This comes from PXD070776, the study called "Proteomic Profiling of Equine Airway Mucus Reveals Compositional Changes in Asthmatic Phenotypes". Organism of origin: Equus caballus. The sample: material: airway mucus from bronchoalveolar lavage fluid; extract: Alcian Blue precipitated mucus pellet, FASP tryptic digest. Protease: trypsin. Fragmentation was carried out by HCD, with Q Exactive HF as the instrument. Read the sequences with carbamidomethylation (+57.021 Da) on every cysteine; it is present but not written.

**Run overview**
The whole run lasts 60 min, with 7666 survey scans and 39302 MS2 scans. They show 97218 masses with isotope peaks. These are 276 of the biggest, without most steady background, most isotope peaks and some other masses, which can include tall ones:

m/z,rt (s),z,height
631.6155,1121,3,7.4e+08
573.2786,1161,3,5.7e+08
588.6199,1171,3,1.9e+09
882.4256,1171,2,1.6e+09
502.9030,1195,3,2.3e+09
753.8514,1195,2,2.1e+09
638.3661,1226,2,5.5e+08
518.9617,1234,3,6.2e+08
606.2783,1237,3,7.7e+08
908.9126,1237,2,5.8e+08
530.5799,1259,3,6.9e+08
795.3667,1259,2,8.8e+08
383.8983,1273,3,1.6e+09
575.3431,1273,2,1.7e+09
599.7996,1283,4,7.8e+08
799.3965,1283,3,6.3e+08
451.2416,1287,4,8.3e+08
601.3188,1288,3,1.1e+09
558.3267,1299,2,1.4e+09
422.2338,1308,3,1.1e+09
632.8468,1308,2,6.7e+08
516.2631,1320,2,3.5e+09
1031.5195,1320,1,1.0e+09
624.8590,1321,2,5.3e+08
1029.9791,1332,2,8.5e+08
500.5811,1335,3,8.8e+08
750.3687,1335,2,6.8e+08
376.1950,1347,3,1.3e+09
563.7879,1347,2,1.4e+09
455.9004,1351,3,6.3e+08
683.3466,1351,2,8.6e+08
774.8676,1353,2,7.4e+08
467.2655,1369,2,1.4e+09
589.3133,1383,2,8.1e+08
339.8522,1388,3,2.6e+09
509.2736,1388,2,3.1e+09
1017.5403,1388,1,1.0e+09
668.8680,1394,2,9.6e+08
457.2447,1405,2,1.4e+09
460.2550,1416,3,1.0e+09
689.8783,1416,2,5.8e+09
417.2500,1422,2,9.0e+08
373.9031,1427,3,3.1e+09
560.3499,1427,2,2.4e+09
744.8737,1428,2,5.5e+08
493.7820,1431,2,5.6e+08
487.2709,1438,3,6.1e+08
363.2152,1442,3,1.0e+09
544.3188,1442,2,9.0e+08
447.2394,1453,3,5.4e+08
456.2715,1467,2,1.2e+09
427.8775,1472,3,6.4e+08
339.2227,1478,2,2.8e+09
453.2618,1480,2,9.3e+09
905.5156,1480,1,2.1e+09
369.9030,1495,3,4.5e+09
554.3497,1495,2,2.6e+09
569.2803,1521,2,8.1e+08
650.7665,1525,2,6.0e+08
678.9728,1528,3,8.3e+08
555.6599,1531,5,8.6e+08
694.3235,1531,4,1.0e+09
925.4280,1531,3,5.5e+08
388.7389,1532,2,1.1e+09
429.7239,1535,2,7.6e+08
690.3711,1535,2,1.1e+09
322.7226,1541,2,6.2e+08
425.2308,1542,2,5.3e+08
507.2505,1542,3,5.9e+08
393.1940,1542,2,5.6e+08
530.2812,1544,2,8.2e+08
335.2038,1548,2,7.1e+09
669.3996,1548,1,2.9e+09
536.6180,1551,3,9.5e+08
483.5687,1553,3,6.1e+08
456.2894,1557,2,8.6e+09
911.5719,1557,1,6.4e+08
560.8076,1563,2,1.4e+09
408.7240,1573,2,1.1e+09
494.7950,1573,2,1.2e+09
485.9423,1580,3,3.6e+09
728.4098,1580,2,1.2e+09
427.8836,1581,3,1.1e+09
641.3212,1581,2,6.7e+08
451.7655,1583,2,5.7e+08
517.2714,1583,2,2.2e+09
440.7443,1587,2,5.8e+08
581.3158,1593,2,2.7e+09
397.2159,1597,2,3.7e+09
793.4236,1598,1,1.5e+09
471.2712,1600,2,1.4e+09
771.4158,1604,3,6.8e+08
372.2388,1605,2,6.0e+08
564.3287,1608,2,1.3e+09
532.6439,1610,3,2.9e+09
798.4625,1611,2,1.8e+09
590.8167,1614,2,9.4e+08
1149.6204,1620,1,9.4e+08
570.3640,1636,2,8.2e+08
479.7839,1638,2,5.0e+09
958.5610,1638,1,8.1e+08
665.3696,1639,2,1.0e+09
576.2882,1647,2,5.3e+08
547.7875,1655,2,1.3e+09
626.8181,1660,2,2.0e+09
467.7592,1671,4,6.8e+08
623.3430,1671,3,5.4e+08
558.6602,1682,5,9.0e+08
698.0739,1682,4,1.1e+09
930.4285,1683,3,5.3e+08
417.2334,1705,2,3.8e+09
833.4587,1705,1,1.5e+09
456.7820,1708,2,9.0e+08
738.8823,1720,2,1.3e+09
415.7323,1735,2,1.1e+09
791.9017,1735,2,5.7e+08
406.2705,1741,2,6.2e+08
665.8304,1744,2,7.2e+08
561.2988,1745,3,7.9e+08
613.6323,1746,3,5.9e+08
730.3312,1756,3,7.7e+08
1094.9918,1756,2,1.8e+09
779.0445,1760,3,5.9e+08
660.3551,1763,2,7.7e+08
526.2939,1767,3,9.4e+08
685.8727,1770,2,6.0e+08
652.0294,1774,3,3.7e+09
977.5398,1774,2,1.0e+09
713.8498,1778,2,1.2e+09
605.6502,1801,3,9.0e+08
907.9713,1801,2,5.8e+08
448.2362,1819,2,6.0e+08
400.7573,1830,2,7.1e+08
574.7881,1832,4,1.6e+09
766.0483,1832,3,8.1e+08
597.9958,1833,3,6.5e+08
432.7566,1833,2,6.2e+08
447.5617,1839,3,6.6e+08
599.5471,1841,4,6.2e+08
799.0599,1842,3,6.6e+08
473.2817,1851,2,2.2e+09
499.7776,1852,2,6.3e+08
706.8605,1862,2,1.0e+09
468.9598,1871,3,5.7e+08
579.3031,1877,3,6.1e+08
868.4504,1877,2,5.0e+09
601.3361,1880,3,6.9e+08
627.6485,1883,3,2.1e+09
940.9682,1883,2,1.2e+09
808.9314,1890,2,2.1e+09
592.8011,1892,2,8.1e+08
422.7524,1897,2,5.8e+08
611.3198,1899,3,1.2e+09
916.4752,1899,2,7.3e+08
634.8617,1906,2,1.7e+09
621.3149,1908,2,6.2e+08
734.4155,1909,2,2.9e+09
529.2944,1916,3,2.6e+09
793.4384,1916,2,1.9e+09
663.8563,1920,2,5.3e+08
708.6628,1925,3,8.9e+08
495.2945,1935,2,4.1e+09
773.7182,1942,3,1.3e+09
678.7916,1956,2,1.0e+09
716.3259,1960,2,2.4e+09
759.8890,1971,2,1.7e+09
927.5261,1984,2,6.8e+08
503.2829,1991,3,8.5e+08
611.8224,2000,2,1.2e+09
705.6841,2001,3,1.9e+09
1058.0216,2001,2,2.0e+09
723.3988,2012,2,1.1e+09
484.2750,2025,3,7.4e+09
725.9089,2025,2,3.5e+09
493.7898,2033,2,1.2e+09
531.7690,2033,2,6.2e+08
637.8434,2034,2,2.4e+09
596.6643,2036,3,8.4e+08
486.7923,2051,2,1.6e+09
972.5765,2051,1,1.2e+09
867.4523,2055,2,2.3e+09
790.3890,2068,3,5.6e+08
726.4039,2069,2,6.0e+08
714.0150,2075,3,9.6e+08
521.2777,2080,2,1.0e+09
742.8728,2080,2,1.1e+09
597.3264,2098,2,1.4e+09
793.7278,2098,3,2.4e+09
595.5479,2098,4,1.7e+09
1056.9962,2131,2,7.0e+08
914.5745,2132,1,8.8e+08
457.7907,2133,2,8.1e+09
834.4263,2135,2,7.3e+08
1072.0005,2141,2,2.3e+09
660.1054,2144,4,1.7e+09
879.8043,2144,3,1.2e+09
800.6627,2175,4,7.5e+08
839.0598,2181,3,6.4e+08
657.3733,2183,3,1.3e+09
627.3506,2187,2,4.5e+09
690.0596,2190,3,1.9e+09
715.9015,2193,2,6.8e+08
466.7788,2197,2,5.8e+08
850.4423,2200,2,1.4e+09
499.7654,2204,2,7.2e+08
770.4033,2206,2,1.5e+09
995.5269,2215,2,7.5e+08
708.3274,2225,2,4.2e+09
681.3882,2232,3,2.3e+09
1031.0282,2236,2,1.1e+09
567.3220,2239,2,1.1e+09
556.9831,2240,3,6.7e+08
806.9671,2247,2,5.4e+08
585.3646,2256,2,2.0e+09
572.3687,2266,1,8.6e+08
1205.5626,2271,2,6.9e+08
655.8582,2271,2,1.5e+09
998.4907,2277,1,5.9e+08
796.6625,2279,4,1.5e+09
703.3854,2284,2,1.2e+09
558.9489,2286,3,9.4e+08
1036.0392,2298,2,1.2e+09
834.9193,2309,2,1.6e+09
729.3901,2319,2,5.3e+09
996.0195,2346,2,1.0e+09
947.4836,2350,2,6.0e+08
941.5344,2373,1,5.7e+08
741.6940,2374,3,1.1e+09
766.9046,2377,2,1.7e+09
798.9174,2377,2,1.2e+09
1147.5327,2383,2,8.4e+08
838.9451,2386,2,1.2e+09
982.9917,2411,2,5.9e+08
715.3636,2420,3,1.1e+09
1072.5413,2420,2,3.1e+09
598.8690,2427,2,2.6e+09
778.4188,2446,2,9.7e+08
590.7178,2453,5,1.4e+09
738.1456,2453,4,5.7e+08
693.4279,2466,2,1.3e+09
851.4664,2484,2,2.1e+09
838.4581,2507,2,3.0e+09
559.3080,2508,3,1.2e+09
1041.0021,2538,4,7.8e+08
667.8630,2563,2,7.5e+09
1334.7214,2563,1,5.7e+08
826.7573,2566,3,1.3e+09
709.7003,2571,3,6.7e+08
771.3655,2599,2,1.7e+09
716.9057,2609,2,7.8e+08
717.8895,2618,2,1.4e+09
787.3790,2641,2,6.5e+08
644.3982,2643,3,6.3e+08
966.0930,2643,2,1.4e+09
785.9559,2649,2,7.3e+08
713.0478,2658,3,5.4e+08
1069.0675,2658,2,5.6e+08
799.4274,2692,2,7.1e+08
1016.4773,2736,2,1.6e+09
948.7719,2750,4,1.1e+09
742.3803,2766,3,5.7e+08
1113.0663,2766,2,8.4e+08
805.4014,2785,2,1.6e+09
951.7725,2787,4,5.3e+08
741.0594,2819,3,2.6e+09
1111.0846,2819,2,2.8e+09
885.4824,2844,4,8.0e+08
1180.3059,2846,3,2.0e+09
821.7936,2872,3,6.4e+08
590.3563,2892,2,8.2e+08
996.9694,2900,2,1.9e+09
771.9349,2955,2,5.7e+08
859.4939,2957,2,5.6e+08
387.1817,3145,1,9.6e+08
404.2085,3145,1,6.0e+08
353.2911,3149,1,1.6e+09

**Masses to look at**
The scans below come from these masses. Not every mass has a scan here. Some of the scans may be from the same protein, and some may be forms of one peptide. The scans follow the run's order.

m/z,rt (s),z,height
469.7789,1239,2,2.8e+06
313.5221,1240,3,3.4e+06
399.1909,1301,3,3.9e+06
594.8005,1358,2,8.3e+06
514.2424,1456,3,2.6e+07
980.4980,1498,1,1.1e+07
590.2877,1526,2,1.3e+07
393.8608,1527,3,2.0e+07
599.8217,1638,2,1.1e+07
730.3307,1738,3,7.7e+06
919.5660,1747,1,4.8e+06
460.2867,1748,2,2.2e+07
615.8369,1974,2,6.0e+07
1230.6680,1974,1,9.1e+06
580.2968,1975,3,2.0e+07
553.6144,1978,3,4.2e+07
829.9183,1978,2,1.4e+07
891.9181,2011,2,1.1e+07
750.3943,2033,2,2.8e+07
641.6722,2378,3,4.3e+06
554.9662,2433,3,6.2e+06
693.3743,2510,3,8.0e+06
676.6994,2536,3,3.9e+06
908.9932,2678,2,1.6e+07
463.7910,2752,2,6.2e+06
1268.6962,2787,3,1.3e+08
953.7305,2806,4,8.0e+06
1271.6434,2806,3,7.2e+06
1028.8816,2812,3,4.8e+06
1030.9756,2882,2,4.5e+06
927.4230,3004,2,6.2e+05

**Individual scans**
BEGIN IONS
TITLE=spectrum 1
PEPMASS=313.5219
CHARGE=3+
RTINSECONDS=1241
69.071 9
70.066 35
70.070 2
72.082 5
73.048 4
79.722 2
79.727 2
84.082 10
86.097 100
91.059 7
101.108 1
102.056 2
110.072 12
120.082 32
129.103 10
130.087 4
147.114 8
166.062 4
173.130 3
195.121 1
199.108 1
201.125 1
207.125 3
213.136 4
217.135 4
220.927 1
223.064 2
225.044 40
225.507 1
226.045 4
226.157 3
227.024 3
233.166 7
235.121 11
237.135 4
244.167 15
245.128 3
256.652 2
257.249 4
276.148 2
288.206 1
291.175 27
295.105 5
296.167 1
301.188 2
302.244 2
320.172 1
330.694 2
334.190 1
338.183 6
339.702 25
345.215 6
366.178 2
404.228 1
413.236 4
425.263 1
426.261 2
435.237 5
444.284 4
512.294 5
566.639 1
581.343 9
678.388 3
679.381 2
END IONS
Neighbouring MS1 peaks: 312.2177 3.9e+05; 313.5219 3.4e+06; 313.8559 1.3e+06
Interpretation: IFPHVTPK (prob. 99%)
Source protein: Ceramide transfer protein (CERT1, A0A3Q2H6J7)
Peak identities: immonium P = 70.066, immonium V = 72.082, immonium K-NH3 = 84.082, immonium L/I = 86.097, immonium K = 101.108, immonium H = 110.072, immonium F = 120.082, y1-H2O = 129.103, y1-NH3 = 130.087, y1 = 147.114, int(VT-CO) = 173.130, int(TP) = 199.108, int(VT) = 201.125, int(PH-CO) = 207.125, int(FP-CO) = 217.135, y2-H2O = 226.157, a2 = 233.166, int(PH) = 235.121, int(HV) = 237.135, y2 = 244.167, int(FP) = 245.128, y5++ = 291.175, int(HVT-H2O) = 320.172, y6-H2O++ = 330.694, int(PHV) = 334.190, int(HVT) = 338.183, y6++ = 339.702, y3 = 345.215, y7-H2O++ = 404.228, y7++ = 413.236, int(PHVT) = 435.237, y4 = 444.284, y5 = 581.343

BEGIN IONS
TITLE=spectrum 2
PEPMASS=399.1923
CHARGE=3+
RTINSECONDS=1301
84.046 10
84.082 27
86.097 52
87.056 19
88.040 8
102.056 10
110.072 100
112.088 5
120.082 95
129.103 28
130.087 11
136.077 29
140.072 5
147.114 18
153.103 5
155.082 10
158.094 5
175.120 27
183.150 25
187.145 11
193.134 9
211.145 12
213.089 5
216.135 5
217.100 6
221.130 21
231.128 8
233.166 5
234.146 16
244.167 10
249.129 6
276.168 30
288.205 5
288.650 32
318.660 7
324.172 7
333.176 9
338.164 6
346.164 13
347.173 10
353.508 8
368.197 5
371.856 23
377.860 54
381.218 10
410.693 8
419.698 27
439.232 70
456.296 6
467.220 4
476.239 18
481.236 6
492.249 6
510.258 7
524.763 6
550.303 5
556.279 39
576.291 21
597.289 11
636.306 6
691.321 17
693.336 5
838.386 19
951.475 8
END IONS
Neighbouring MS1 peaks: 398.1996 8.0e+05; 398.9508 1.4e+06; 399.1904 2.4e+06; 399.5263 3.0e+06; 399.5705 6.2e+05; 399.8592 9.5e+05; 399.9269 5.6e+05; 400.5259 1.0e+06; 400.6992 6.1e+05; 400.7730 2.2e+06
Interpretation: M[+15.9949]PLFDHYTR (prob. 99%)
Source protein: Cytosol aminopeptidase (LAP3, A0A3Q2HRL1)
Peak identities: immonium L/I = 86.097, immonium D = 88.040, immonium H = 110.072, immonium R-NH3 = 112.088, immonium F = 120.082, immonium Y = 136.077, y1-NH3 = 158.094, y1 = 175.120, int(PL-CO) = 183.150, int(PL) = 211.145, a2 = 217.100, y2 = 276.168, y4++ = 288.650, y5++ = 346.164, prec-CH4SO+++ = 377.860, y6-H2O++ = 410.693, y6++ = 419.698, y3 = 439.232, y7++ = 476.239, y8++ = 524.763, b5-CH4SO = 556.279, y4 = 576.291, y5 = 691.321, b6-CH4SO = 693.336, y6 = 838.386, y7 = 951.475

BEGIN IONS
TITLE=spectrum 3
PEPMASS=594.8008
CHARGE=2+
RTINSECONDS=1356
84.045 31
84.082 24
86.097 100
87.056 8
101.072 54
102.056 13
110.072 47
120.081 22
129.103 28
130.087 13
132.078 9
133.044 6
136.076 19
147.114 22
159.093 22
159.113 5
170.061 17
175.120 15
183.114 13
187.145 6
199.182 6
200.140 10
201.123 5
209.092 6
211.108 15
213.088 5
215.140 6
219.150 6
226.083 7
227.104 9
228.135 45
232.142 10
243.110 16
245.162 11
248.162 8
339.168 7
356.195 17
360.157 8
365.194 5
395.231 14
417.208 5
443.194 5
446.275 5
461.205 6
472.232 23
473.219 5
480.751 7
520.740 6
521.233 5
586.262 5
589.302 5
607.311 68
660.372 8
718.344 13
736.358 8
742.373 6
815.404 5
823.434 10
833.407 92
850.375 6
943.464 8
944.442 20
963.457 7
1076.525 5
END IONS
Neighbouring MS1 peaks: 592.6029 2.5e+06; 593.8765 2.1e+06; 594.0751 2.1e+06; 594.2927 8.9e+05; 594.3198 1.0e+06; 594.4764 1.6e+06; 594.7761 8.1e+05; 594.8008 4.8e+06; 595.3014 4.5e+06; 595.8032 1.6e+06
Interpretation: LNQPEPDFTK (prob. 99%)
Source protein: Unconventional myosin-Id (MYO1D, A0A9L0RAJ5)
Peak identities: immonium E-H2O = 84.045, immonium K-NH3 = 84.082, immonium L/I = 86.097, immonium N = 87.056, immonium Q = 101.072, immonium E = 102.056, immonium F = 120.081, y1-H2O = 129.103, y1-NH3 = 130.087, y1 = 147.114, a2 = 200.140, int(PE-H2O) = 209.092, b2-NH3 = 211.108, int(PD) = 213.088, int(PE) = 227.104, b2 = 228.135, int(NQ) = 243.110, y2 = 248.162, b3-NH3 = 339.168, b3 = 356.195, int(PDF) = 360.157, y3 = 395.231, y7++ = 417.208, int(PDFT) = 461.205, y8-H2O++ = 472.232, y5-H2O = 589.302, y5 = 607.311, y6-H2O = 718.344, y6 = 736.358, y7-H2O = 815.404, y7 = 833.407, y8-H2O = 943.464, y8-NH3 = 944.442

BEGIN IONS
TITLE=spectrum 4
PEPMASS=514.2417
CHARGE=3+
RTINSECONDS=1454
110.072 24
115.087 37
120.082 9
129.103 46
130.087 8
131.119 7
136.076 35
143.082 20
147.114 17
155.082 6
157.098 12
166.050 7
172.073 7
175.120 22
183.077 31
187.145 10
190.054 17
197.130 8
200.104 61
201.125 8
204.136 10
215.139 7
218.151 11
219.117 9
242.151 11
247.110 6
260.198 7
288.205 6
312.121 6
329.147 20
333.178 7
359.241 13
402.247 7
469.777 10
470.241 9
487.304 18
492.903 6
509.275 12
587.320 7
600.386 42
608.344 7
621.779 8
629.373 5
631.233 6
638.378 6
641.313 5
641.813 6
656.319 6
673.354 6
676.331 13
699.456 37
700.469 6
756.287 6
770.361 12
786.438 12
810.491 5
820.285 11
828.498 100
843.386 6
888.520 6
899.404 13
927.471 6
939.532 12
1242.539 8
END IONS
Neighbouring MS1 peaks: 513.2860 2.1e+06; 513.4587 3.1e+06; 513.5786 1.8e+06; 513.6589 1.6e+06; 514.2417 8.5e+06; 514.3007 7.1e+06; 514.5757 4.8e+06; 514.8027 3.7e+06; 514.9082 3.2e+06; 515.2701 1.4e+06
Interpretation: AAGVDDLENWHEGK (prob. 99%)
Source protein: Cytosol aminopeptidase (LAP3, A0A3Q2HRL1)
Peak identities: immonium H = 110.072, a2 = 115.087, y1-H2O = 129.103, y1-NH3 = 130.087, b2 = 143.082, y1 = 147.114, b3 = 200.104, y2 = 204.136, y3 = 333.178, y4 = 470.241, y10++ = 621.779, y5 = 656.319, y6 = 770.361, y7 = 899.404, y10 = 1242.539

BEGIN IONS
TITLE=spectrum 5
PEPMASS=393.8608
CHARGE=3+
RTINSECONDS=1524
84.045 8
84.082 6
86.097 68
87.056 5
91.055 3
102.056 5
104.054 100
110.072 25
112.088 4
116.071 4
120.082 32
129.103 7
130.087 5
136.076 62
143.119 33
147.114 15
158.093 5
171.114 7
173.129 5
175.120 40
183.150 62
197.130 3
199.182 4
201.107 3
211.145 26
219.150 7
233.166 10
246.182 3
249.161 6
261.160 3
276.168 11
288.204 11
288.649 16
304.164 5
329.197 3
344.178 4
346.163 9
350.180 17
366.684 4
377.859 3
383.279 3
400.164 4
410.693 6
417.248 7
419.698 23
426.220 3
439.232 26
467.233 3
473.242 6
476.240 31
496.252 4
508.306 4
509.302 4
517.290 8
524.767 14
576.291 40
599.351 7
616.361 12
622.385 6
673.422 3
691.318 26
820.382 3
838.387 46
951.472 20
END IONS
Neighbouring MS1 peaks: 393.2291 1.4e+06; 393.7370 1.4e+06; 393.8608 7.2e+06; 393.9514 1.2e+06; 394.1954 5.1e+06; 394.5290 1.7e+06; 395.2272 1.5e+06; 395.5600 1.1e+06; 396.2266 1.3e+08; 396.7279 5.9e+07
Against scan 2, the neutral mass is about 15.99 Da lighter. Recurring here: that scan's y4++, y5, y5++, y6, y6++, y7, y7++ and y8++.
Interpretation: MPLFDHYTR (prob. 99%)
Source protein: Cytosol aminopeptidase (LAP3, A0A3Q2HRL1)
Peak identities: immonium L/I = 86.097, immonium M = 104.054, immonium H = 110.072, immonium R-NH3 = 112.088, immonium F = 120.082, immonium Y = 136.076, y1-NH3 = 158.093, y1 = 175.120, int(PL-CO) = 183.150, a2 = 201.107, int(PL) = 211.145, int(LF-CO) = 233.166, int(LF) = 261.160, y2 = 276.168, y4++ = 288.649, y5++ = 346.163, y8+++ = 350.180, int(FDH) = 400.164, y6-H2O++ = 410.693, y6++ = 419.698, y3 = 439.232, y7-H2O++ = 467.233, int(PLFD) = 473.242, y7++ = 476.240, y8++ = 524.767, y4 = 576.291, y5 = 691.318, y6-H2O = 820.382, y6 = 838.387, y7 = 951.472

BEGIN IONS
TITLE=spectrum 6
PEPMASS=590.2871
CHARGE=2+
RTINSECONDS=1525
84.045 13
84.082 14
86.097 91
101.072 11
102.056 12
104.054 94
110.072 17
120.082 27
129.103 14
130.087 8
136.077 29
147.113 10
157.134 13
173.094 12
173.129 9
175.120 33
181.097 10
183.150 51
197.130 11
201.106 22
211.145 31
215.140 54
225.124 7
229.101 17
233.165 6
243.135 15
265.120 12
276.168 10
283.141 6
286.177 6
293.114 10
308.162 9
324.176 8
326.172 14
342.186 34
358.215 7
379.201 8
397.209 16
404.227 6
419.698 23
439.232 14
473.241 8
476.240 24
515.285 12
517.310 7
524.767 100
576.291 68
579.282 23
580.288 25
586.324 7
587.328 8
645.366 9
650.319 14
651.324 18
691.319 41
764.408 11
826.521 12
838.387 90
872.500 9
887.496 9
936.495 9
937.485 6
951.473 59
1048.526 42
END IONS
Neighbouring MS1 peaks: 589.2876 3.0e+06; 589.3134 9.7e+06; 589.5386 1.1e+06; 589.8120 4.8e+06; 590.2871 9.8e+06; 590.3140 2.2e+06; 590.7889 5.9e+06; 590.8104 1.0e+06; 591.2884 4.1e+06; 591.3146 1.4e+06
Same neutral mass as scan 5, in a different charge state and at about the same time. Recurring here: scan 5's y3, y4, y5, y6, y6++, y7, y7++ and y8++.
Interpretation: MPLFDHYTR (prob. 99%)
Source protein: Cytosol aminopeptidase (LAP3, A0A3Q2HRL1)
Peak identities: immonium L/I = 86.097, immonium M = 104.054, immonium H = 110.072, immonium F = 120.082, immonium Y = 136.077, y1 = 175.120, int(PL-CO) = 183.150, a2 = 201.106, int(PL) = 211.145, b2 = 229.101, int(YT) = 265.120, y2 = 276.168, b3-H2O = 324.176, b3 = 342.186, int(PLF) = 358.215, y6++ = 419.698, y3 = 439.232, int(PLFD) = 473.241, y7++ = 476.240, y8++ = 524.767, y4 = 576.291, y5 = 691.319, y6 = 838.387, y7 = 951.473, y8 = 1048.526

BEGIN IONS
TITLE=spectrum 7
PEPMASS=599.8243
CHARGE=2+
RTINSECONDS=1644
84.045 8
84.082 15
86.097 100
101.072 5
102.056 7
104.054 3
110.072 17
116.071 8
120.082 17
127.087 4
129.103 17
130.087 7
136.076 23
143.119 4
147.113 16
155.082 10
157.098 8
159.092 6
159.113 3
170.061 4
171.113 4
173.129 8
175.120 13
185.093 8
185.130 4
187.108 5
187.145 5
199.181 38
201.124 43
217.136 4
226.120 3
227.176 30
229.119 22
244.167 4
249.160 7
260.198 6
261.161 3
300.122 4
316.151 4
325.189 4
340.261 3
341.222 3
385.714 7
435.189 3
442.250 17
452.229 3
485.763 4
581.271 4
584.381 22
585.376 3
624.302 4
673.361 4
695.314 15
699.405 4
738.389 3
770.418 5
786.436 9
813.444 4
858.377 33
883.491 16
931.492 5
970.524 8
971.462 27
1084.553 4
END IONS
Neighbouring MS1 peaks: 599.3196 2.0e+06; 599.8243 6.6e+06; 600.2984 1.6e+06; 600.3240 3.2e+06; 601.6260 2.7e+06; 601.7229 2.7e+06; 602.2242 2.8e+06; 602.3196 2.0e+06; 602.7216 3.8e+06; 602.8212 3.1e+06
Interpretation: DLSPSDPQVLK (prob. 99%)
Source protein: Cystatin E/M (CST6, A0A9L0R179)
Peak identities: immonium Q-NH3 = 84.045, immonium K-NH3 = 84.082, immonium L/I = 86.097, immonium Q = 101.072, y1-H2O = 129.103, y1-NH3 = 130.087, y1 = 147.113, a2 = 201.124, b2 = 229.119, y2 = 260.198, int(PSD) = 300.122, b3 = 316.151, int(PQV) = 325.189, int(QVL) = 341.222, y8++ = 442.250, y9++ = 485.763, y5 = 584.381, int(PSDPQV) = 624.302, y6 = 699.405, y7 = 786.436, y8 = 883.491, y9 = 970.524

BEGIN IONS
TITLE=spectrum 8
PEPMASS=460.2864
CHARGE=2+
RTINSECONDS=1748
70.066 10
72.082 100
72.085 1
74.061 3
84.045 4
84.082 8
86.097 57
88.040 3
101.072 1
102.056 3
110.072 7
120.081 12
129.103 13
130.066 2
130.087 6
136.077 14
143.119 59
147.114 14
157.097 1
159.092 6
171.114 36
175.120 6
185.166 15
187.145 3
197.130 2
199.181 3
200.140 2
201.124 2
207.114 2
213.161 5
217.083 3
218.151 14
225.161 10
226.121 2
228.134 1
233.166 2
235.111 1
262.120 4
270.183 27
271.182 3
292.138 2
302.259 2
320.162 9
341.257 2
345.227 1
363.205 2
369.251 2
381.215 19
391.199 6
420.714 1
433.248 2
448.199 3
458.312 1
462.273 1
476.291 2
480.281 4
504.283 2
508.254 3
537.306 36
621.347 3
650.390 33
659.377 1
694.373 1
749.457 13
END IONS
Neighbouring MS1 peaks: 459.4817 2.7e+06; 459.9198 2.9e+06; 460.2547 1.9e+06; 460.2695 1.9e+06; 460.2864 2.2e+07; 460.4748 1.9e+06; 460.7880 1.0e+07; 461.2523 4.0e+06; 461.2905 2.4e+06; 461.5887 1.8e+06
Interpretation: GLVLGVYAK (prob. 99%)
Source protein: Cytosol aminopeptidase (LAP3, A0A3Q2HRL1)
Peak identities: immonium V = 72.082, immonium K-NH3 = 84.082, immonium L/I = 86.097, y1-H2O = 129.103, y1-NH3 = 130.087, immonium Y = 136.077, a2 = 143.119, y1 = 147.114, int(GV) = 157.097, b2 = 171.114, int(LV-CO) = 185.166, y2-H2O = 200.140, y2-NH3 = 201.124, int(YA-CO) = 207.114, int(LV) = 213.161, y2 = 218.151, int(YA) = 235.111, b3 = 270.183, int(GVY) = 320.162, y3-H2O = 363.205, int(VLGV) = 369.251, y3 = 381.215, int(GVYA) = 391.199, int(LGVY) = 433.248, y4-H2O = 462.273, y4 = 480.281, y5 = 537.306, y6 = 650.390, y7 = 749.457

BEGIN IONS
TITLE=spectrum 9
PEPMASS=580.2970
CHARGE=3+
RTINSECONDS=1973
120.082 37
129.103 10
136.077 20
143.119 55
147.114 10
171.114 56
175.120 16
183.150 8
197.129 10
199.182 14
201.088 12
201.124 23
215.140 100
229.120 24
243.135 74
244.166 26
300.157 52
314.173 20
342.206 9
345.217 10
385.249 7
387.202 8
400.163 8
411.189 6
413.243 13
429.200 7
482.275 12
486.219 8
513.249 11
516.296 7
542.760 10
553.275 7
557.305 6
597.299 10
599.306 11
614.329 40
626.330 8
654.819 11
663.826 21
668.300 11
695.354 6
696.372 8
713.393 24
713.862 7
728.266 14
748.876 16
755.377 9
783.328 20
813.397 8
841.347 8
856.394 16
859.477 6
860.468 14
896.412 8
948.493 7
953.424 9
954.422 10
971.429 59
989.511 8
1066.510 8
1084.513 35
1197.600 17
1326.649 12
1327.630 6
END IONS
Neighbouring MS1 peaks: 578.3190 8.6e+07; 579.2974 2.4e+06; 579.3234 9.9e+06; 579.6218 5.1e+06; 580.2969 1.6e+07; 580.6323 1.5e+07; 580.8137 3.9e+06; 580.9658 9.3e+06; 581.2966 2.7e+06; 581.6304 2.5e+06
Interpretation: LEAVELIDCVDHTPK (prob. 99%)
Source protein: Glutathione S-transferase omega (GSTO1, A0A5F5PNA8)
Peak identities: y1-H2O = 129.103, int(AV-CO) = 143.119, y1 = 147.114, int(AV) = 171.114, int(EA) = 201.088, int(VE-CO) = 201.124, a2 = 215.140, int(VE) = 229.120, b2 = 243.135, y2 = 244.166, int(EAV) = 300.157, b3 = 314.173, int(VEL) = 342.206, y3 = 345.217, a4 = 385.249, b4 = 413.243, int(EAVE) = 429.200, y4 = 482.275, y8++ = 486.219, y9++ = 542.760, y5 = 597.299, y10++ = 599.306, y11-H2O++ = 654.819, y11++ = 663.826, y6 = 696.372, y13++ = 748.876, y14++ = 813.397, y7 = 856.394, y8-H2O = 953.424, y8-H2O iso1 = 954.422, y8 = 971.429, y9-H2O = 1066.510, y9 = 1084.513, y10 = 1197.600, y11 = 1326.649
Likely interfering peptide: FHDLLSQLDDQYSR (3+), giving y1 = 175.120, b3 = 400.163, b4 = 513.249, y4 = 553.275, b5 = 626.330, y5 = 668.300, y6 = 783.328, y7 = 896.412

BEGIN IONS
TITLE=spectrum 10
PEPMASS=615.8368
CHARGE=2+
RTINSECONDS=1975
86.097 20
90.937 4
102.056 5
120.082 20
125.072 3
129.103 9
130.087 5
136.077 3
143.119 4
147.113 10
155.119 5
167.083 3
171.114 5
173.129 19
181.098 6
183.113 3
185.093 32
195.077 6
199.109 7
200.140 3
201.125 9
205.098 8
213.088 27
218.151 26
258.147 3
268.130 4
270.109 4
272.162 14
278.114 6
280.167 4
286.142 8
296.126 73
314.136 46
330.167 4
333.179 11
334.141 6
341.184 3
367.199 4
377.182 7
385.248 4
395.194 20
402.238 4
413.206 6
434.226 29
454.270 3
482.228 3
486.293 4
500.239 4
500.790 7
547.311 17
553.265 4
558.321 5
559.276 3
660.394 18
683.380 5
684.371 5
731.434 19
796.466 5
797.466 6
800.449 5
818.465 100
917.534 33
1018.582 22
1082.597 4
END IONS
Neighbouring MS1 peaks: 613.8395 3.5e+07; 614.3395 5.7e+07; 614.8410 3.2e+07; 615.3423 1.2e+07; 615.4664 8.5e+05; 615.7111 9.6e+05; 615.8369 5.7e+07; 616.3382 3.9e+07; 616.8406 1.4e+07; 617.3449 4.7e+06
Interpretation: DPTVSALITDAK (prob. 99%)
Source protein: Glutathione S-transferase omega (GSTO1, A0A5F5PNA8)
Peak identities: immonium L/I = 86.097, y1-H2O = 129.103, y1-NH3 = 130.087, y1 = 147.113, int(PT-CO) = 171.114, int(PT-H2O) = 181.098, a2 = 185.093, b2-H2O = 195.077, int(PT) = 199.109, y2-H2O = 200.140, y2-NH3 = 201.125, b2 = 213.088, y2 = 218.151, int(VSA) = 258.147, int(SAL) = 272.162, a3 = 286.142, b3-H2O = 296.126, b3 = 314.136, int(ITD) = 330.167, y3 = 333.179, int(SALI) = 385.248, b4-H2O = 395.194, b4 = 413.206, y4 = 434.226, b5-H2O = 482.228, b5 = 500.239, y10-H2O++ = 500.790, y5 = 547.311, b6-H2O = 553.265, y11++ = 558.321, y6 = 660.394, y7 = 731.434, y8-H2O = 800.449, y8 = 818.465, y9 = 917.534, y10 = 1018.582

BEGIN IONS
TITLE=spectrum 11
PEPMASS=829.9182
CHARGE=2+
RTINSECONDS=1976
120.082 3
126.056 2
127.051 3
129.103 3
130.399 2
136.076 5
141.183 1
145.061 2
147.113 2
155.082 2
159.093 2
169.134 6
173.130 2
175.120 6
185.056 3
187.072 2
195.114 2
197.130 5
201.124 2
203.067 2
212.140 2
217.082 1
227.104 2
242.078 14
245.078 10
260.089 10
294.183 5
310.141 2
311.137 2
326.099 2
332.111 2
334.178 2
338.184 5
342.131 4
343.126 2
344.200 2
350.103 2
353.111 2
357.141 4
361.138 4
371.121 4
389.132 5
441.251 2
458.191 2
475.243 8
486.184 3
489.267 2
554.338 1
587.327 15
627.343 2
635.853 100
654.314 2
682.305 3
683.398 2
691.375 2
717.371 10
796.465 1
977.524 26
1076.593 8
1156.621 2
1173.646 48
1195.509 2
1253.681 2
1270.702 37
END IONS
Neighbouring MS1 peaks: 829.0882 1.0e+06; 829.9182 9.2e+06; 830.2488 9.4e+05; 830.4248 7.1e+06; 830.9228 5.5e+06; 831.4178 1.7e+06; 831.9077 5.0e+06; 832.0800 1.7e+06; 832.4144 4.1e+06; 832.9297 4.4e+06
Interpretation: GSDEPPVFLEIHYR (prob. 99%)
Source protein: Cytosol aminopeptidase (LAP3, A0A3Q2HRL1)
Peak identities: immonium F = 120.082, b2-H2O = 127.051, immonium Y = 136.076, b2 = 145.061, int(PV-CO) = 169.134, y1 = 175.120, int(SD-H2O) = 185.056, int(PP) = 195.114, int(PV) = 197.130, int(SD) = 203.067, int(DE-CO) = 217.082, int(EP) = 227.104, b3-H2O = 242.078, int(DE) = 245.078, b3 = 260.089, int(PPV) = 294.183, int(SDE) = 332.111, y2 = 338.184, int(DEP) = 342.131, int(PVF) = 344.200, a4 = 361.138, b4-H2O = 371.121, b4 = 389.132, int(PPVF) = 441.251, a5 = 458.191, y3 = 475.243, b5 = 486.184, y7++ = 489.267, int(PPVFL) = 554.338, y9++ = 587.327, y10-NH3++ = 627.343, y10++ = 635.853, a7 = 654.314, b7 = 682.305, y11-H2O++ = 691.375, y5 = 717.371, y7 = 977.524, y8 = 1076.593, y9-NH3 = 1156.621, y9 = 1173.646, y10-NH3 = 1253.681, y10 = 1270.702

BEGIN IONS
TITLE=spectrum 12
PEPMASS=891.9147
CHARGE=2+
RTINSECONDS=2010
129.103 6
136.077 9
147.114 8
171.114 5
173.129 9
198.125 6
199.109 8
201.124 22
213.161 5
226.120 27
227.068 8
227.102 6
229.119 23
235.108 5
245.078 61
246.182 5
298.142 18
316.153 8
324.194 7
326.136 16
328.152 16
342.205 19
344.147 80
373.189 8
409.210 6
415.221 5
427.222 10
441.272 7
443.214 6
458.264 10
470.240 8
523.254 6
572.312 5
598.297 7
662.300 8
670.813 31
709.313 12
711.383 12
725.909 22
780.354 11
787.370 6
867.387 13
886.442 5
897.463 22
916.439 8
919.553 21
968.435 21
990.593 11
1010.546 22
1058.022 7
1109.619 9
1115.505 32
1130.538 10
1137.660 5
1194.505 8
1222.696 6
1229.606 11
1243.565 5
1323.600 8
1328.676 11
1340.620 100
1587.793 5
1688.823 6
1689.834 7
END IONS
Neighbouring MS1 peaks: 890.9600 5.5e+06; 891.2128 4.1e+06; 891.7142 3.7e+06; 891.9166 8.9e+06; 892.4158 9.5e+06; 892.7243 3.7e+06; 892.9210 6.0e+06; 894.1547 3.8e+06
Interpretation: EDVVPQFTSAGENFDK (prob. 99%)
Source protein: Cytosol aminopeptidase (LAP3, A0A3Q2HRL1)
Peak identities: y1-H2O = 129.103, y1 = 147.114, int(PQ-CO) = 198.125, int(PQ) = 226.120, b2-H2O = 227.068, b2 = 245.078, a3 = 316.153, b3-H2O = 326.136, b3 = 344.147, int(PQF) = 373.189, y3 = 409.210, a4 = 415.221, b4 = 443.214, y4 = 523.254, y12-NH3++ = 662.300, y12++ = 670.813, y6 = 709.313, y7 = 780.354, y8 = 867.387, b8 = 916.439, y9 = 968.435, y10 = 1115.505, y11 = 1243.565, y12-NH3 = 1323.600, y12 = 1340.620

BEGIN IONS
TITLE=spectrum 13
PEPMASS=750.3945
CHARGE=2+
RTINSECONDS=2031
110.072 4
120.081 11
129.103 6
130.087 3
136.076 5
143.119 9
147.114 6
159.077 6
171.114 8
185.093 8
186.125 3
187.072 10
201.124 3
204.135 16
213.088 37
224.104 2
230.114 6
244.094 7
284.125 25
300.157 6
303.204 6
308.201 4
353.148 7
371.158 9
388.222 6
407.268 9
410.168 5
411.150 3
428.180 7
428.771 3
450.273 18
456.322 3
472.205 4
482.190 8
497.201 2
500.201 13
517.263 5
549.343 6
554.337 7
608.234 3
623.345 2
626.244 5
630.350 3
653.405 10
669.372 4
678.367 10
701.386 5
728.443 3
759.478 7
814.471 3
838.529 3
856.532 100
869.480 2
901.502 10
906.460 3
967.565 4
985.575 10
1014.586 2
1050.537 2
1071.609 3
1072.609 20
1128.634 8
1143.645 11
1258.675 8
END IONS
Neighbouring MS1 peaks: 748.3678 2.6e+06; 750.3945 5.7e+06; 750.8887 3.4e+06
Interpretation: GSPDASEPPLVFVGK (prob. 99%)
Source protein: Cytosol aminopeptidase (LAP3, A0A3Q2HRL1)
Peak identities: immonium F = 120.081, y1-H2O = 129.103, y1-NH3 = 130.087, y1 = 147.114, int(AS) = 159.077, int(SP) = 185.093, y2-H2O = 186.125, int(DA) = 187.072, y2 = 204.135, int(PD) = 213.088, b3-H2O = 224.104, int(PDA) = 284.125, y3 = 303.204, int(PPL) = 308.201, int(SPDA) = 371.158, int(PPLV) = 407.268, b5-H2O = 410.168, b5 = 428.180, y8++ = 428.771, y4 = 450.273, b6-H2O = 497.201, int(PDASE) = 500.201, y5 = 549.343, int(PPLVF) = 554.337, b7-H2O = 626.244, int(PPLVFV) = 653.405, y13++ = 678.367, y7 = 759.478, y8 = 856.532, y9-H2O = 967.565, y9 = 985.575, y10 = 1072.609, y11 = 1143.645, y12 = 1258.675

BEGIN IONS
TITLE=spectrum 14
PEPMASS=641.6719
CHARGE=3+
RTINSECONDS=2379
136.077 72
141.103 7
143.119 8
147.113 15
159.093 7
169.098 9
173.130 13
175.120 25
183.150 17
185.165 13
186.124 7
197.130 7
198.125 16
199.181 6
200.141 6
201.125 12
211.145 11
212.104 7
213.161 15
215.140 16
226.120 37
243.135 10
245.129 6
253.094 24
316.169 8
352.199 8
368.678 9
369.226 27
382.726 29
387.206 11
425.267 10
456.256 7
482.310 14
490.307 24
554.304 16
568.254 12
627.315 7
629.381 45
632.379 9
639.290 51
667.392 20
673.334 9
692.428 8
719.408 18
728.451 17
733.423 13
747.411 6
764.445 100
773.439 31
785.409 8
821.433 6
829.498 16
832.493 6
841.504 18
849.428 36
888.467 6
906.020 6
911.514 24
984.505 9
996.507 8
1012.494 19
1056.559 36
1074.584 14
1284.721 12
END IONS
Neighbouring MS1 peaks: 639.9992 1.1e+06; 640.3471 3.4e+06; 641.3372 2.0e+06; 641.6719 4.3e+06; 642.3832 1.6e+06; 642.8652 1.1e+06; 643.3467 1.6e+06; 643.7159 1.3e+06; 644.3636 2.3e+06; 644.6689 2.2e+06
Interpretation: DHPAFAPLYFPLELHR (prob. 99%)
Source protein: Heme oxygenase 1 (HMOX2, F6Z702)
Peak identities: immonium Y = 136.077, int(PA-CO) = 141.103, int(PA) = 169.098, y1 = 175.120, int(PL-CO) = 183.150, int(PL) = 211.145, int(LE-CO) = 215.140, int(LE) = 243.135, int(FP) = 245.129, b2 = 253.094, int(PAF) = 316.169, b7++ = 368.678, y6++ = 382.726, int(PAFA) = 387.206, y3 = 425.267, y7++ = 456.256, y4 = 554.304, b5 = 568.254, b6 = 639.290, y5 = 667.392, y6-NH3 = 747.411, y6 = 764.445, a8 = 821.433, b8 = 849.428, y7 = 911.514, a9 = 984.505, b9 = 1012.494, y8-H2O = 1056.559, y8 = 1074.584, y10 = 1284.721

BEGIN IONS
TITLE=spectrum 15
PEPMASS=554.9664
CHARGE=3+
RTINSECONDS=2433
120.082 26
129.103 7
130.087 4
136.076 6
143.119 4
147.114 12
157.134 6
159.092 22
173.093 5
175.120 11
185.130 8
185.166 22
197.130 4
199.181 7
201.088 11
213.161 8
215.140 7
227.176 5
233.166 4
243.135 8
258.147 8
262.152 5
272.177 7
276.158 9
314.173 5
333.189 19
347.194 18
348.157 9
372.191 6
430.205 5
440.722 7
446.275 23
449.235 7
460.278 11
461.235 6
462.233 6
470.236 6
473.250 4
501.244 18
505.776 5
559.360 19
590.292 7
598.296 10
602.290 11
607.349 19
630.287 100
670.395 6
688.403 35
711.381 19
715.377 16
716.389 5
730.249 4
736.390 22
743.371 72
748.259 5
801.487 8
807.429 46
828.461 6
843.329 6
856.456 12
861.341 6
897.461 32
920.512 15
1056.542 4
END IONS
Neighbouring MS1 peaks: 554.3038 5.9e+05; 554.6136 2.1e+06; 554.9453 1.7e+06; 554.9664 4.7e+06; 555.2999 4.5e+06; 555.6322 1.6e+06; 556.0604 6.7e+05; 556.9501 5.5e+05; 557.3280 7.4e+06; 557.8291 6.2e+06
Interpretation: RDTGAELLAEFLAEK (prob. 99%)
Source protein: Sulfhydryl oxidase (QSOX1, A0A9L0S1K0)
Peak identities: immonium F = 120.082, y1-H2O = 129.103, y1-NH3 = 130.087, y1 = 147.114, int(LA-CO) = 157.134, int(AE-CO) = 173.093, int(LA) = 185.130, int(LL-CO) = 199.181, int(AE) = 201.088, int(EL-CO) = 215.140, int(LL) = 227.176, int(EL) = 243.135, y2-H2O = 258.147, y2 = 276.158, int(AEL) = 314.173, y3 = 347.194, int(AEF) = 348.157, b7++ = 372.191, b4 = 430.205, y4 = 460.278, a5 = 473.250, b5 = 501.244, a6 = 602.290, y5 = 607.349, b6 = 630.287, a7 = 715.377, y6 = 736.390, b7 = 743.371, y7 = 807.429, a8 = 828.461, b8 = 856.456, y8 = 920.512, b10 = 1056.542

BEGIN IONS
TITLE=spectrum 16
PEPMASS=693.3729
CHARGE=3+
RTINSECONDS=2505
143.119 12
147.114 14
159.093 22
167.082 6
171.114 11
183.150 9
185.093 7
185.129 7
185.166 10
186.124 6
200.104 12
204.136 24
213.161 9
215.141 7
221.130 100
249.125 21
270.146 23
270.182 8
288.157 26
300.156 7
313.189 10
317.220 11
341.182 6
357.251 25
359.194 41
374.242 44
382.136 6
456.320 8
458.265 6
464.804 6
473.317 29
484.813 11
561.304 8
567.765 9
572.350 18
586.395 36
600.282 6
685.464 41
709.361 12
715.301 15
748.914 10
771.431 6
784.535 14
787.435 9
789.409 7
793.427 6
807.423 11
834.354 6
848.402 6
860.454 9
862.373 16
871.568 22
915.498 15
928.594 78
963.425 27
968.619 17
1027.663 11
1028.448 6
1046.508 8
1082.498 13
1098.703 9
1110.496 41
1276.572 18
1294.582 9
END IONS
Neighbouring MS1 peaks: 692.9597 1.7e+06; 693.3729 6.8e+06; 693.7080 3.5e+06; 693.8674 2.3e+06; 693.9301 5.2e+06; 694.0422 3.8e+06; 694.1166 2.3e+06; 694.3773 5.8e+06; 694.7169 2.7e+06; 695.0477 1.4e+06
Interpretation: TFYGLHEDFPSVVLVGLGK (prob. 99%)
Source protein: Cytosol aminopeptidase (LAP3, A0A3Q2HRL1)
Peak identities: int(GL-CO) = 143.119, y1 = 147.114, int(PS-H2O) = 167.082, int(GL) = 171.114, int(PS) = 185.093, int(VL-CO) = 185.166, y2-H2O = 186.124, y2 = 204.136, int(VL) = 213.161, a2 = 221.130, b2 = 249.125, int(LVG) = 270.182, y3 = 317.220, y4 = 374.242, int(HED) = 382.136, y10++ = 484.813, y6 = 586.395, y7 = 685.464, y14++ = 748.914, y8 = 784.535, b7 = 848.402, y9 = 871.568, y17++ = 915.498, b8 = 963.425, y10 = 968.619, a9 = 1082.498, b9 = 1110.496, b11-H2O = 1276.572, b11 = 1294.582
Likely interfering peptide: SSLAVPYVIVPLK (2+), giving b3 = 288.157, y3 = 357.251, b4 = 359.194, y4 = 456.320, b5 = 458.265, y8 = 928.594, y9 = 1027.663, y10 = 1098.703

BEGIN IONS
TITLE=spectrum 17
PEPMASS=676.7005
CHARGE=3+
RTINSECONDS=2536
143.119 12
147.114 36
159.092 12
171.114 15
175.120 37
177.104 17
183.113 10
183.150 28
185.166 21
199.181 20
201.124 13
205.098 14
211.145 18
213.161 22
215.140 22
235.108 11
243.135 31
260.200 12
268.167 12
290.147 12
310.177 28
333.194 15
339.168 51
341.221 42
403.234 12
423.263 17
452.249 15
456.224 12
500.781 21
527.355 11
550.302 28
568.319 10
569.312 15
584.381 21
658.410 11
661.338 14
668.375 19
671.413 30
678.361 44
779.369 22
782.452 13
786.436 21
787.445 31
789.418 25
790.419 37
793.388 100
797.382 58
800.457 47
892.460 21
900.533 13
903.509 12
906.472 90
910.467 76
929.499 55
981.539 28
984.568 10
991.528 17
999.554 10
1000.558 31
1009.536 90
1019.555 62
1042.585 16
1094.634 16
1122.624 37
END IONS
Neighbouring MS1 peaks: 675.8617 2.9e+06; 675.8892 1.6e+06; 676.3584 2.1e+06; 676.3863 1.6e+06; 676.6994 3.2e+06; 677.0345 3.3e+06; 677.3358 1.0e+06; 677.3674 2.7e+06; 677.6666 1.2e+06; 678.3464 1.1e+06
Interpretation: EEIRPGDIVIIDQFIDR (prob. 99%)
Source protein: S-methyl-5'-thioadenosine phosphorylase (LOC100065392, A0A3Q2KL85)
Peak identities: y1 = 175.120, int(IV-CO) = 185.166, int(IV) = 213.161, int(EI-CO) = 215.140, int(EI) = 243.135, y2 = 290.147, y3 = 403.234, y4 = 550.302, y5-NH3 = 661.338, y5 = 678.361, b7-H2O = 779.369, y6 = 793.388, b7 = 797.382, b8-H2O = 892.460, y7 = 906.472, b8 = 910.467, a9 = 981.539, b9-H2O = 991.528, b9 = 1009.536, y8 = 1019.555, b10 = 1122.624

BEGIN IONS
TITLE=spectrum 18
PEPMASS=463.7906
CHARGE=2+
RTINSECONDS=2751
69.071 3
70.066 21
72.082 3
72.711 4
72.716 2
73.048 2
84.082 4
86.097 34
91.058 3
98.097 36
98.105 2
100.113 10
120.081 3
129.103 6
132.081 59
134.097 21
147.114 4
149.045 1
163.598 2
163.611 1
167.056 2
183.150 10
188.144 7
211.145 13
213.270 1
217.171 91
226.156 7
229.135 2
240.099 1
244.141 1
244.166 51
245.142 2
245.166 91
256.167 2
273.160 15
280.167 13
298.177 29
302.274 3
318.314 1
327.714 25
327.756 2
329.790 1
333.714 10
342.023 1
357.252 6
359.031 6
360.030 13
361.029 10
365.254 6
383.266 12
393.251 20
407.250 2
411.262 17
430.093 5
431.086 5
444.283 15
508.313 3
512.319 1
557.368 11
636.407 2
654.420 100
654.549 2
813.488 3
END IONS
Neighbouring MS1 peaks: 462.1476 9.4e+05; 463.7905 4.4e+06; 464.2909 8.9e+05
Interpretation: no peptide assigned

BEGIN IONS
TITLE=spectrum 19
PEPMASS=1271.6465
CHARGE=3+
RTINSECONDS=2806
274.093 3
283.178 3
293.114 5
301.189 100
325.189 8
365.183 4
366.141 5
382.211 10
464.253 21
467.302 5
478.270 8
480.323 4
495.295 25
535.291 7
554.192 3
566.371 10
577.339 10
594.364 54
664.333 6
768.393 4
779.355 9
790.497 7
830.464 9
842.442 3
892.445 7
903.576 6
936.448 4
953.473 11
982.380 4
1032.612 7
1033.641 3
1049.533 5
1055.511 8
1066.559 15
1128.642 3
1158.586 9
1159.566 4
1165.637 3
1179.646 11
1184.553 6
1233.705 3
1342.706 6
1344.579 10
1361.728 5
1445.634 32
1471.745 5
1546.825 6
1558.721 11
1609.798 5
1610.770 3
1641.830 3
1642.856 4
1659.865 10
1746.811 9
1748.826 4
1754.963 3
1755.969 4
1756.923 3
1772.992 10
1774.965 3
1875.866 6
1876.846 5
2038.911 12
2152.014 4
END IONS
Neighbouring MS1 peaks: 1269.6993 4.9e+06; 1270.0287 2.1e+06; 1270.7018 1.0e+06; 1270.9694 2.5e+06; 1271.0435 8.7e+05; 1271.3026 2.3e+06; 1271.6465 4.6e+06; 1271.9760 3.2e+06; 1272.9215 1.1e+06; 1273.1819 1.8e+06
Interpretation: NPLGLVPVLENSQGQLIYESTITCEYLDEAYPGK isolated at M+2 (prob. 99%)
Source protein: Glutathione S-transferase omega (GSTO1, A0A5F5PNA8)
Peak identities: y3-H2O = 283.178, int(YE) = 293.114, y3 = 301.189, b3 = 325.189, b4-NH3 = 365.183, b4 = 382.211, y4 = 464.253, a5 = 467.302, b5-NH3 = 478.270, int(PLGLV) = 480.323, b5 = 495.295, y5 = 535.291, int(TCEY) = 554.192, a6 = 566.371, b6-NH3 = 577.339, b6 = 594.364, y6 = 664.333, y7 = 779.355, b8 = 790.497, y8 = 892.445, b9 = 903.576, b10 = 1032.612, y9 = 1055.511, b11-H2O = 1128.642, y10 = 1184.553, b12 = 1233.705, y11 = 1344.579, y12 = 1445.634, b15 = 1546.825, y13 = 1558.721, y15 = 1746.811, b17-NH3 = 1755.969, b17 = 1772.992, y16 = 1875.866, y17 = 2038.911, y18 = 2152.014

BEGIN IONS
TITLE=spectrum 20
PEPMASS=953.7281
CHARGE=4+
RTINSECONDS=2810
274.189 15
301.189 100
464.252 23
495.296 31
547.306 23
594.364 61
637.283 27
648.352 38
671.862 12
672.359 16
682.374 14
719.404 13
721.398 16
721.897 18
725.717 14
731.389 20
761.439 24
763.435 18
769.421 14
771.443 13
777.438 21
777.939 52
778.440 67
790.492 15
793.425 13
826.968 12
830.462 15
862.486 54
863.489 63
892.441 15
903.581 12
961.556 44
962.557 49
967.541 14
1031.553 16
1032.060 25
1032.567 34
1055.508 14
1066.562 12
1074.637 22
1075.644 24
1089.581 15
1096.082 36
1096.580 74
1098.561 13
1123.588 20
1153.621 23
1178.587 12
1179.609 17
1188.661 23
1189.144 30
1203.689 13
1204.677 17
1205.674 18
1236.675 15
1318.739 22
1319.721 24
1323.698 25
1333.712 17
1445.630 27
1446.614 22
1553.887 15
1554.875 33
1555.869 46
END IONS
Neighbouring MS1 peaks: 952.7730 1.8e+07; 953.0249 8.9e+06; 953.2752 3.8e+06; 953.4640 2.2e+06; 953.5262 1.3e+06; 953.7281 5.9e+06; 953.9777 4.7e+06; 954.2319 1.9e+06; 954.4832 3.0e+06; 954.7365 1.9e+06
Interpretation: NPLGLVPVLENSQGQLIYESTITCEYLDEAYPGK isolated at M+1 (prob. 75%); alternatively NPLGLVPVLEN[+0.9840]SQGQLIYESTITCEYLDEAYPGK (prob. 10%)
Source protein: Glutathione S-transferase omega (GSTO1, A0A5F5PNA8)
Peak identities for the first candidate: y3 = 301.189, y4 = 464.252, b5 = 495.296, b6 = 594.364, b8 = 790.492, y8 = 892.441, b9 = 903.581, y9 = 1055.508, y12 = 1445.630

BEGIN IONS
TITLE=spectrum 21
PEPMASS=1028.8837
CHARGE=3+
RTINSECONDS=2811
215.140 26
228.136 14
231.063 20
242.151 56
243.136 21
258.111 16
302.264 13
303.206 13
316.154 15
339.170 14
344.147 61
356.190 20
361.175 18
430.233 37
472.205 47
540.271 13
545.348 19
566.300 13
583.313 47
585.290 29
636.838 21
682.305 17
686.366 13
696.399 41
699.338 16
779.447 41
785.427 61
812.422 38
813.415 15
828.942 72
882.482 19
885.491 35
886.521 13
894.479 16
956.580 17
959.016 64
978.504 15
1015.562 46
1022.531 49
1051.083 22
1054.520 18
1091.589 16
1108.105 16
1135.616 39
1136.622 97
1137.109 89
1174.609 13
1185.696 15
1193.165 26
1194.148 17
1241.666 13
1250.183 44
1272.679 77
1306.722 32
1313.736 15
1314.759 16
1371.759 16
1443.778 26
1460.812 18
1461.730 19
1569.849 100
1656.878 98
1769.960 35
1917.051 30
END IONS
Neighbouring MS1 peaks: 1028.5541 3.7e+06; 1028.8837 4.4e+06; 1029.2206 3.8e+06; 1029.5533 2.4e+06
Interpretation: DDLQLNLGNALFISPTVHIQDSFLSAVR isolated at M+1 (prob. 99%)
Source protein: Serpin family A member 5 (SERPINA5, F6R5Y2)
Peak identities: int(LN) = 228.136, b2 = 231.063, int(LQ) = 242.151, a3 = 316.154, b3 = 344.147, b4 = 472.205, y5 = 545.348, b5 = 585.290, y11++ = 636.838, b6-NH3 = 682.305, y12++ = 686.366, b6 = 699.338, y7 = 779.447, y14++ = 785.427, b7 = 812.422, y15++ = 828.942, y16++ = 885.491, y8 = 894.479, y17++ = 959.016, y18++ = 1015.562, y9 = 1022.531, y19++ = 1051.083, b10 = 1054.520, y20++ = 1108.105, y10 = 1135.616, y21++ = 1136.622, y22++ = 1193.165, y23-NH3++ = 1241.666, y23++ = 1250.183, y11 = 1272.679, y24++ = 1306.722, y12 = 1371.759, y14 = 1569.849, y15 = 1656.878, y16 = 1769.960, y17 = 1917.051

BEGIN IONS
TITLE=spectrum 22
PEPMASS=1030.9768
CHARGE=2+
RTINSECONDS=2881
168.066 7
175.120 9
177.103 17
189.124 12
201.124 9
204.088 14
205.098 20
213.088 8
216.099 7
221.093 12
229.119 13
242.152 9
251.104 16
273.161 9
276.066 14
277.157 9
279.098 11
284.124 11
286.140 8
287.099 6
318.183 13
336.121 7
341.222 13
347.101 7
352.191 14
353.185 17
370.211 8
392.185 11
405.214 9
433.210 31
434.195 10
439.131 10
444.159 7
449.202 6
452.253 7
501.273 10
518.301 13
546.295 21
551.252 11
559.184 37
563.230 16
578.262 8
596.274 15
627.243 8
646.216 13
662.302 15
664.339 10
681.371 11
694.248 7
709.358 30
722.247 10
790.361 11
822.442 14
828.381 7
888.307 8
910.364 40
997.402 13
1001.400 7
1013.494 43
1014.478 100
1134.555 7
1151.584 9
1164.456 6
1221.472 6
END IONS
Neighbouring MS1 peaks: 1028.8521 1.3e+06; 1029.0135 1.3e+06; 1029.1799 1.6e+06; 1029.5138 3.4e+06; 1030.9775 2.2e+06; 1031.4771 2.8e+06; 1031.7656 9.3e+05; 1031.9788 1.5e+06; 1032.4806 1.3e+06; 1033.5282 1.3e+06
Interpretation: GFIDLYLQNSPDACDYGL (prob. 99%)
Source protein: Glutathione S-transferase omega (GSTO1, A0A5F5PNA8)
Peak identities: a2 = 177.103, y2 = 189.124, b2 = 205.098, int(PDA) = 284.124, b3 = 318.183, int(DYG) = 336.121, y3 = 352.191, int(DLY) = 392.185, a4 = 405.214, b4 = 433.210, int(CDY) = 439.131, int(PDAC) = 444.159, y4-H2O = 449.202, a5 = 518.301, b5 = 546.295, int(PDACD) = 559.184, y5 = 627.243, b6 = 709.358, int(PDACDY) = 722.247, b7 = 822.442, y8 = 910.364, y9 = 997.402, b10-NH3 = 1134.555, b10 = 1151.584

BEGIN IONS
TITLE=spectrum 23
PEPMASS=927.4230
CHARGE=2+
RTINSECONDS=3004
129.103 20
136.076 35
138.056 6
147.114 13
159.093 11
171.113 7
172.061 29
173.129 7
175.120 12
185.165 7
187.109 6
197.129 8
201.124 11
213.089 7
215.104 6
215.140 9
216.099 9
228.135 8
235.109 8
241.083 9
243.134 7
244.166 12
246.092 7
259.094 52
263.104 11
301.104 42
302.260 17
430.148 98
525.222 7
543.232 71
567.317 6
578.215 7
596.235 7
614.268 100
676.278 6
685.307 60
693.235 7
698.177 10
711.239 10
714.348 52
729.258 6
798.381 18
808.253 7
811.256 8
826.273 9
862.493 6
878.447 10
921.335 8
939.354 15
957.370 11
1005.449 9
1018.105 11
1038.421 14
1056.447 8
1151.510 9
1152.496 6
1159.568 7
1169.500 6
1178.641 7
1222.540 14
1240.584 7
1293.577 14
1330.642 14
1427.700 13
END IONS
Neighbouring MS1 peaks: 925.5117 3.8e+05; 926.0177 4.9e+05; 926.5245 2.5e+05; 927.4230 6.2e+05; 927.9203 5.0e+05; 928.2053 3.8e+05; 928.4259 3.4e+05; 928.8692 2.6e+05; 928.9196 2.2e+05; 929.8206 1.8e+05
Interpretation: no peptide assigned

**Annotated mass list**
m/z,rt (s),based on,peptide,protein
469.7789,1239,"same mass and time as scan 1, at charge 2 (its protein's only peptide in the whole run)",IFPHVTPK,CERT1 (rests on one peptide)
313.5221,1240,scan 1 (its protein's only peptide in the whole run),IFPHVTPK,CERT1 (rests on one peptide)
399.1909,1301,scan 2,M[+15.9949]PLFDHYTR,LAP3
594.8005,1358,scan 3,LNQPEPDFTK,MYO1D
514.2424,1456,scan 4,AAGVDDLENWHEGK,LAP3
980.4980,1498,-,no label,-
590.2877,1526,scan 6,MPLFDHYTR,LAP3
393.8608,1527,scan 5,MPLFDHYTR,LAP3
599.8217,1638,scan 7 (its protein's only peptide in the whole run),DLSPSDPQVLK,CST6 (rests on one peptide)
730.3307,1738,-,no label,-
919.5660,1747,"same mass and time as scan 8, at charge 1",GLVLGVYAK,LAP3
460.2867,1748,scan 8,GLVLGVYAK,LAP3
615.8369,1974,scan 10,DPTVSALITDAK,GSTO1
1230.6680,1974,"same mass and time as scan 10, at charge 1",DPTVSALITDAK,GSTO1
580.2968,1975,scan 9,LEAVELIDCVDHTPK,GSTO1
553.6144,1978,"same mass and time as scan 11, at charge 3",GSDEPPVFLEIHYR,LAP3
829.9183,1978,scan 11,GSDEPPVFLEIHYR,LAP3
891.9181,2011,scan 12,EDVVPQFTSAGENFDK,LAP3
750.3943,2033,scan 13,GSPDASEPPLVFVGK,LAP3
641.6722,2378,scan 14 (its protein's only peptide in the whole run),DHPAFAPLYFPLELHR,HMOX2 (rests on one peptide)
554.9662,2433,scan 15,RDTGAELLAEFLAEK,QSOX1
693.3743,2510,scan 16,TFYGLHEDFPSVVLVGLGK,LAP3
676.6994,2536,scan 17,EEIRPGDIVIIDQFIDR,S-methyl-5'-thioadenosine phosphorylase (A0A3Q2KL85)
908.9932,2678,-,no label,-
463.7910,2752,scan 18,no label,-
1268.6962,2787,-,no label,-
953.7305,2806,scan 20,NPLGLVPVLENSQGQLIYESTITCEYLDEAYPGK isolated at M+1 (uncertain),GSTO1
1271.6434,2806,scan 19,NPLGLVPVLENSQGQLIYESTITCEYLDEAYPGK isolated at M+2,GSTO1
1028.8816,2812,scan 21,DDLQLNLGNALFISPTVHIQDSFLSAVR isolated at M+1,SERPINA5
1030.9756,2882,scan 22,GFIDLYLQNSPDACDYGL,GSTO1
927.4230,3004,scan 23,no label,-

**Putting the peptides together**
- Scans 2, 4, 5, 6, 8, 11, 12, 13 and 16: 7 peptides of Cytosol aminopeptidase (LAP3, A0A3Q2HRL1). These scans cover residues 61-69, 72-87, 111-129, 131-144, 280-308 and 458-466 of its 545 residues.
- Scans 9, 10, 19, 20 and 22: 4 peptides of Glutathione S-transferase omega (GSTO1, A0A5F5PNA8). These scans cover residues 102-135, 219-233, 244-255 and 259-276 of its 276 residues.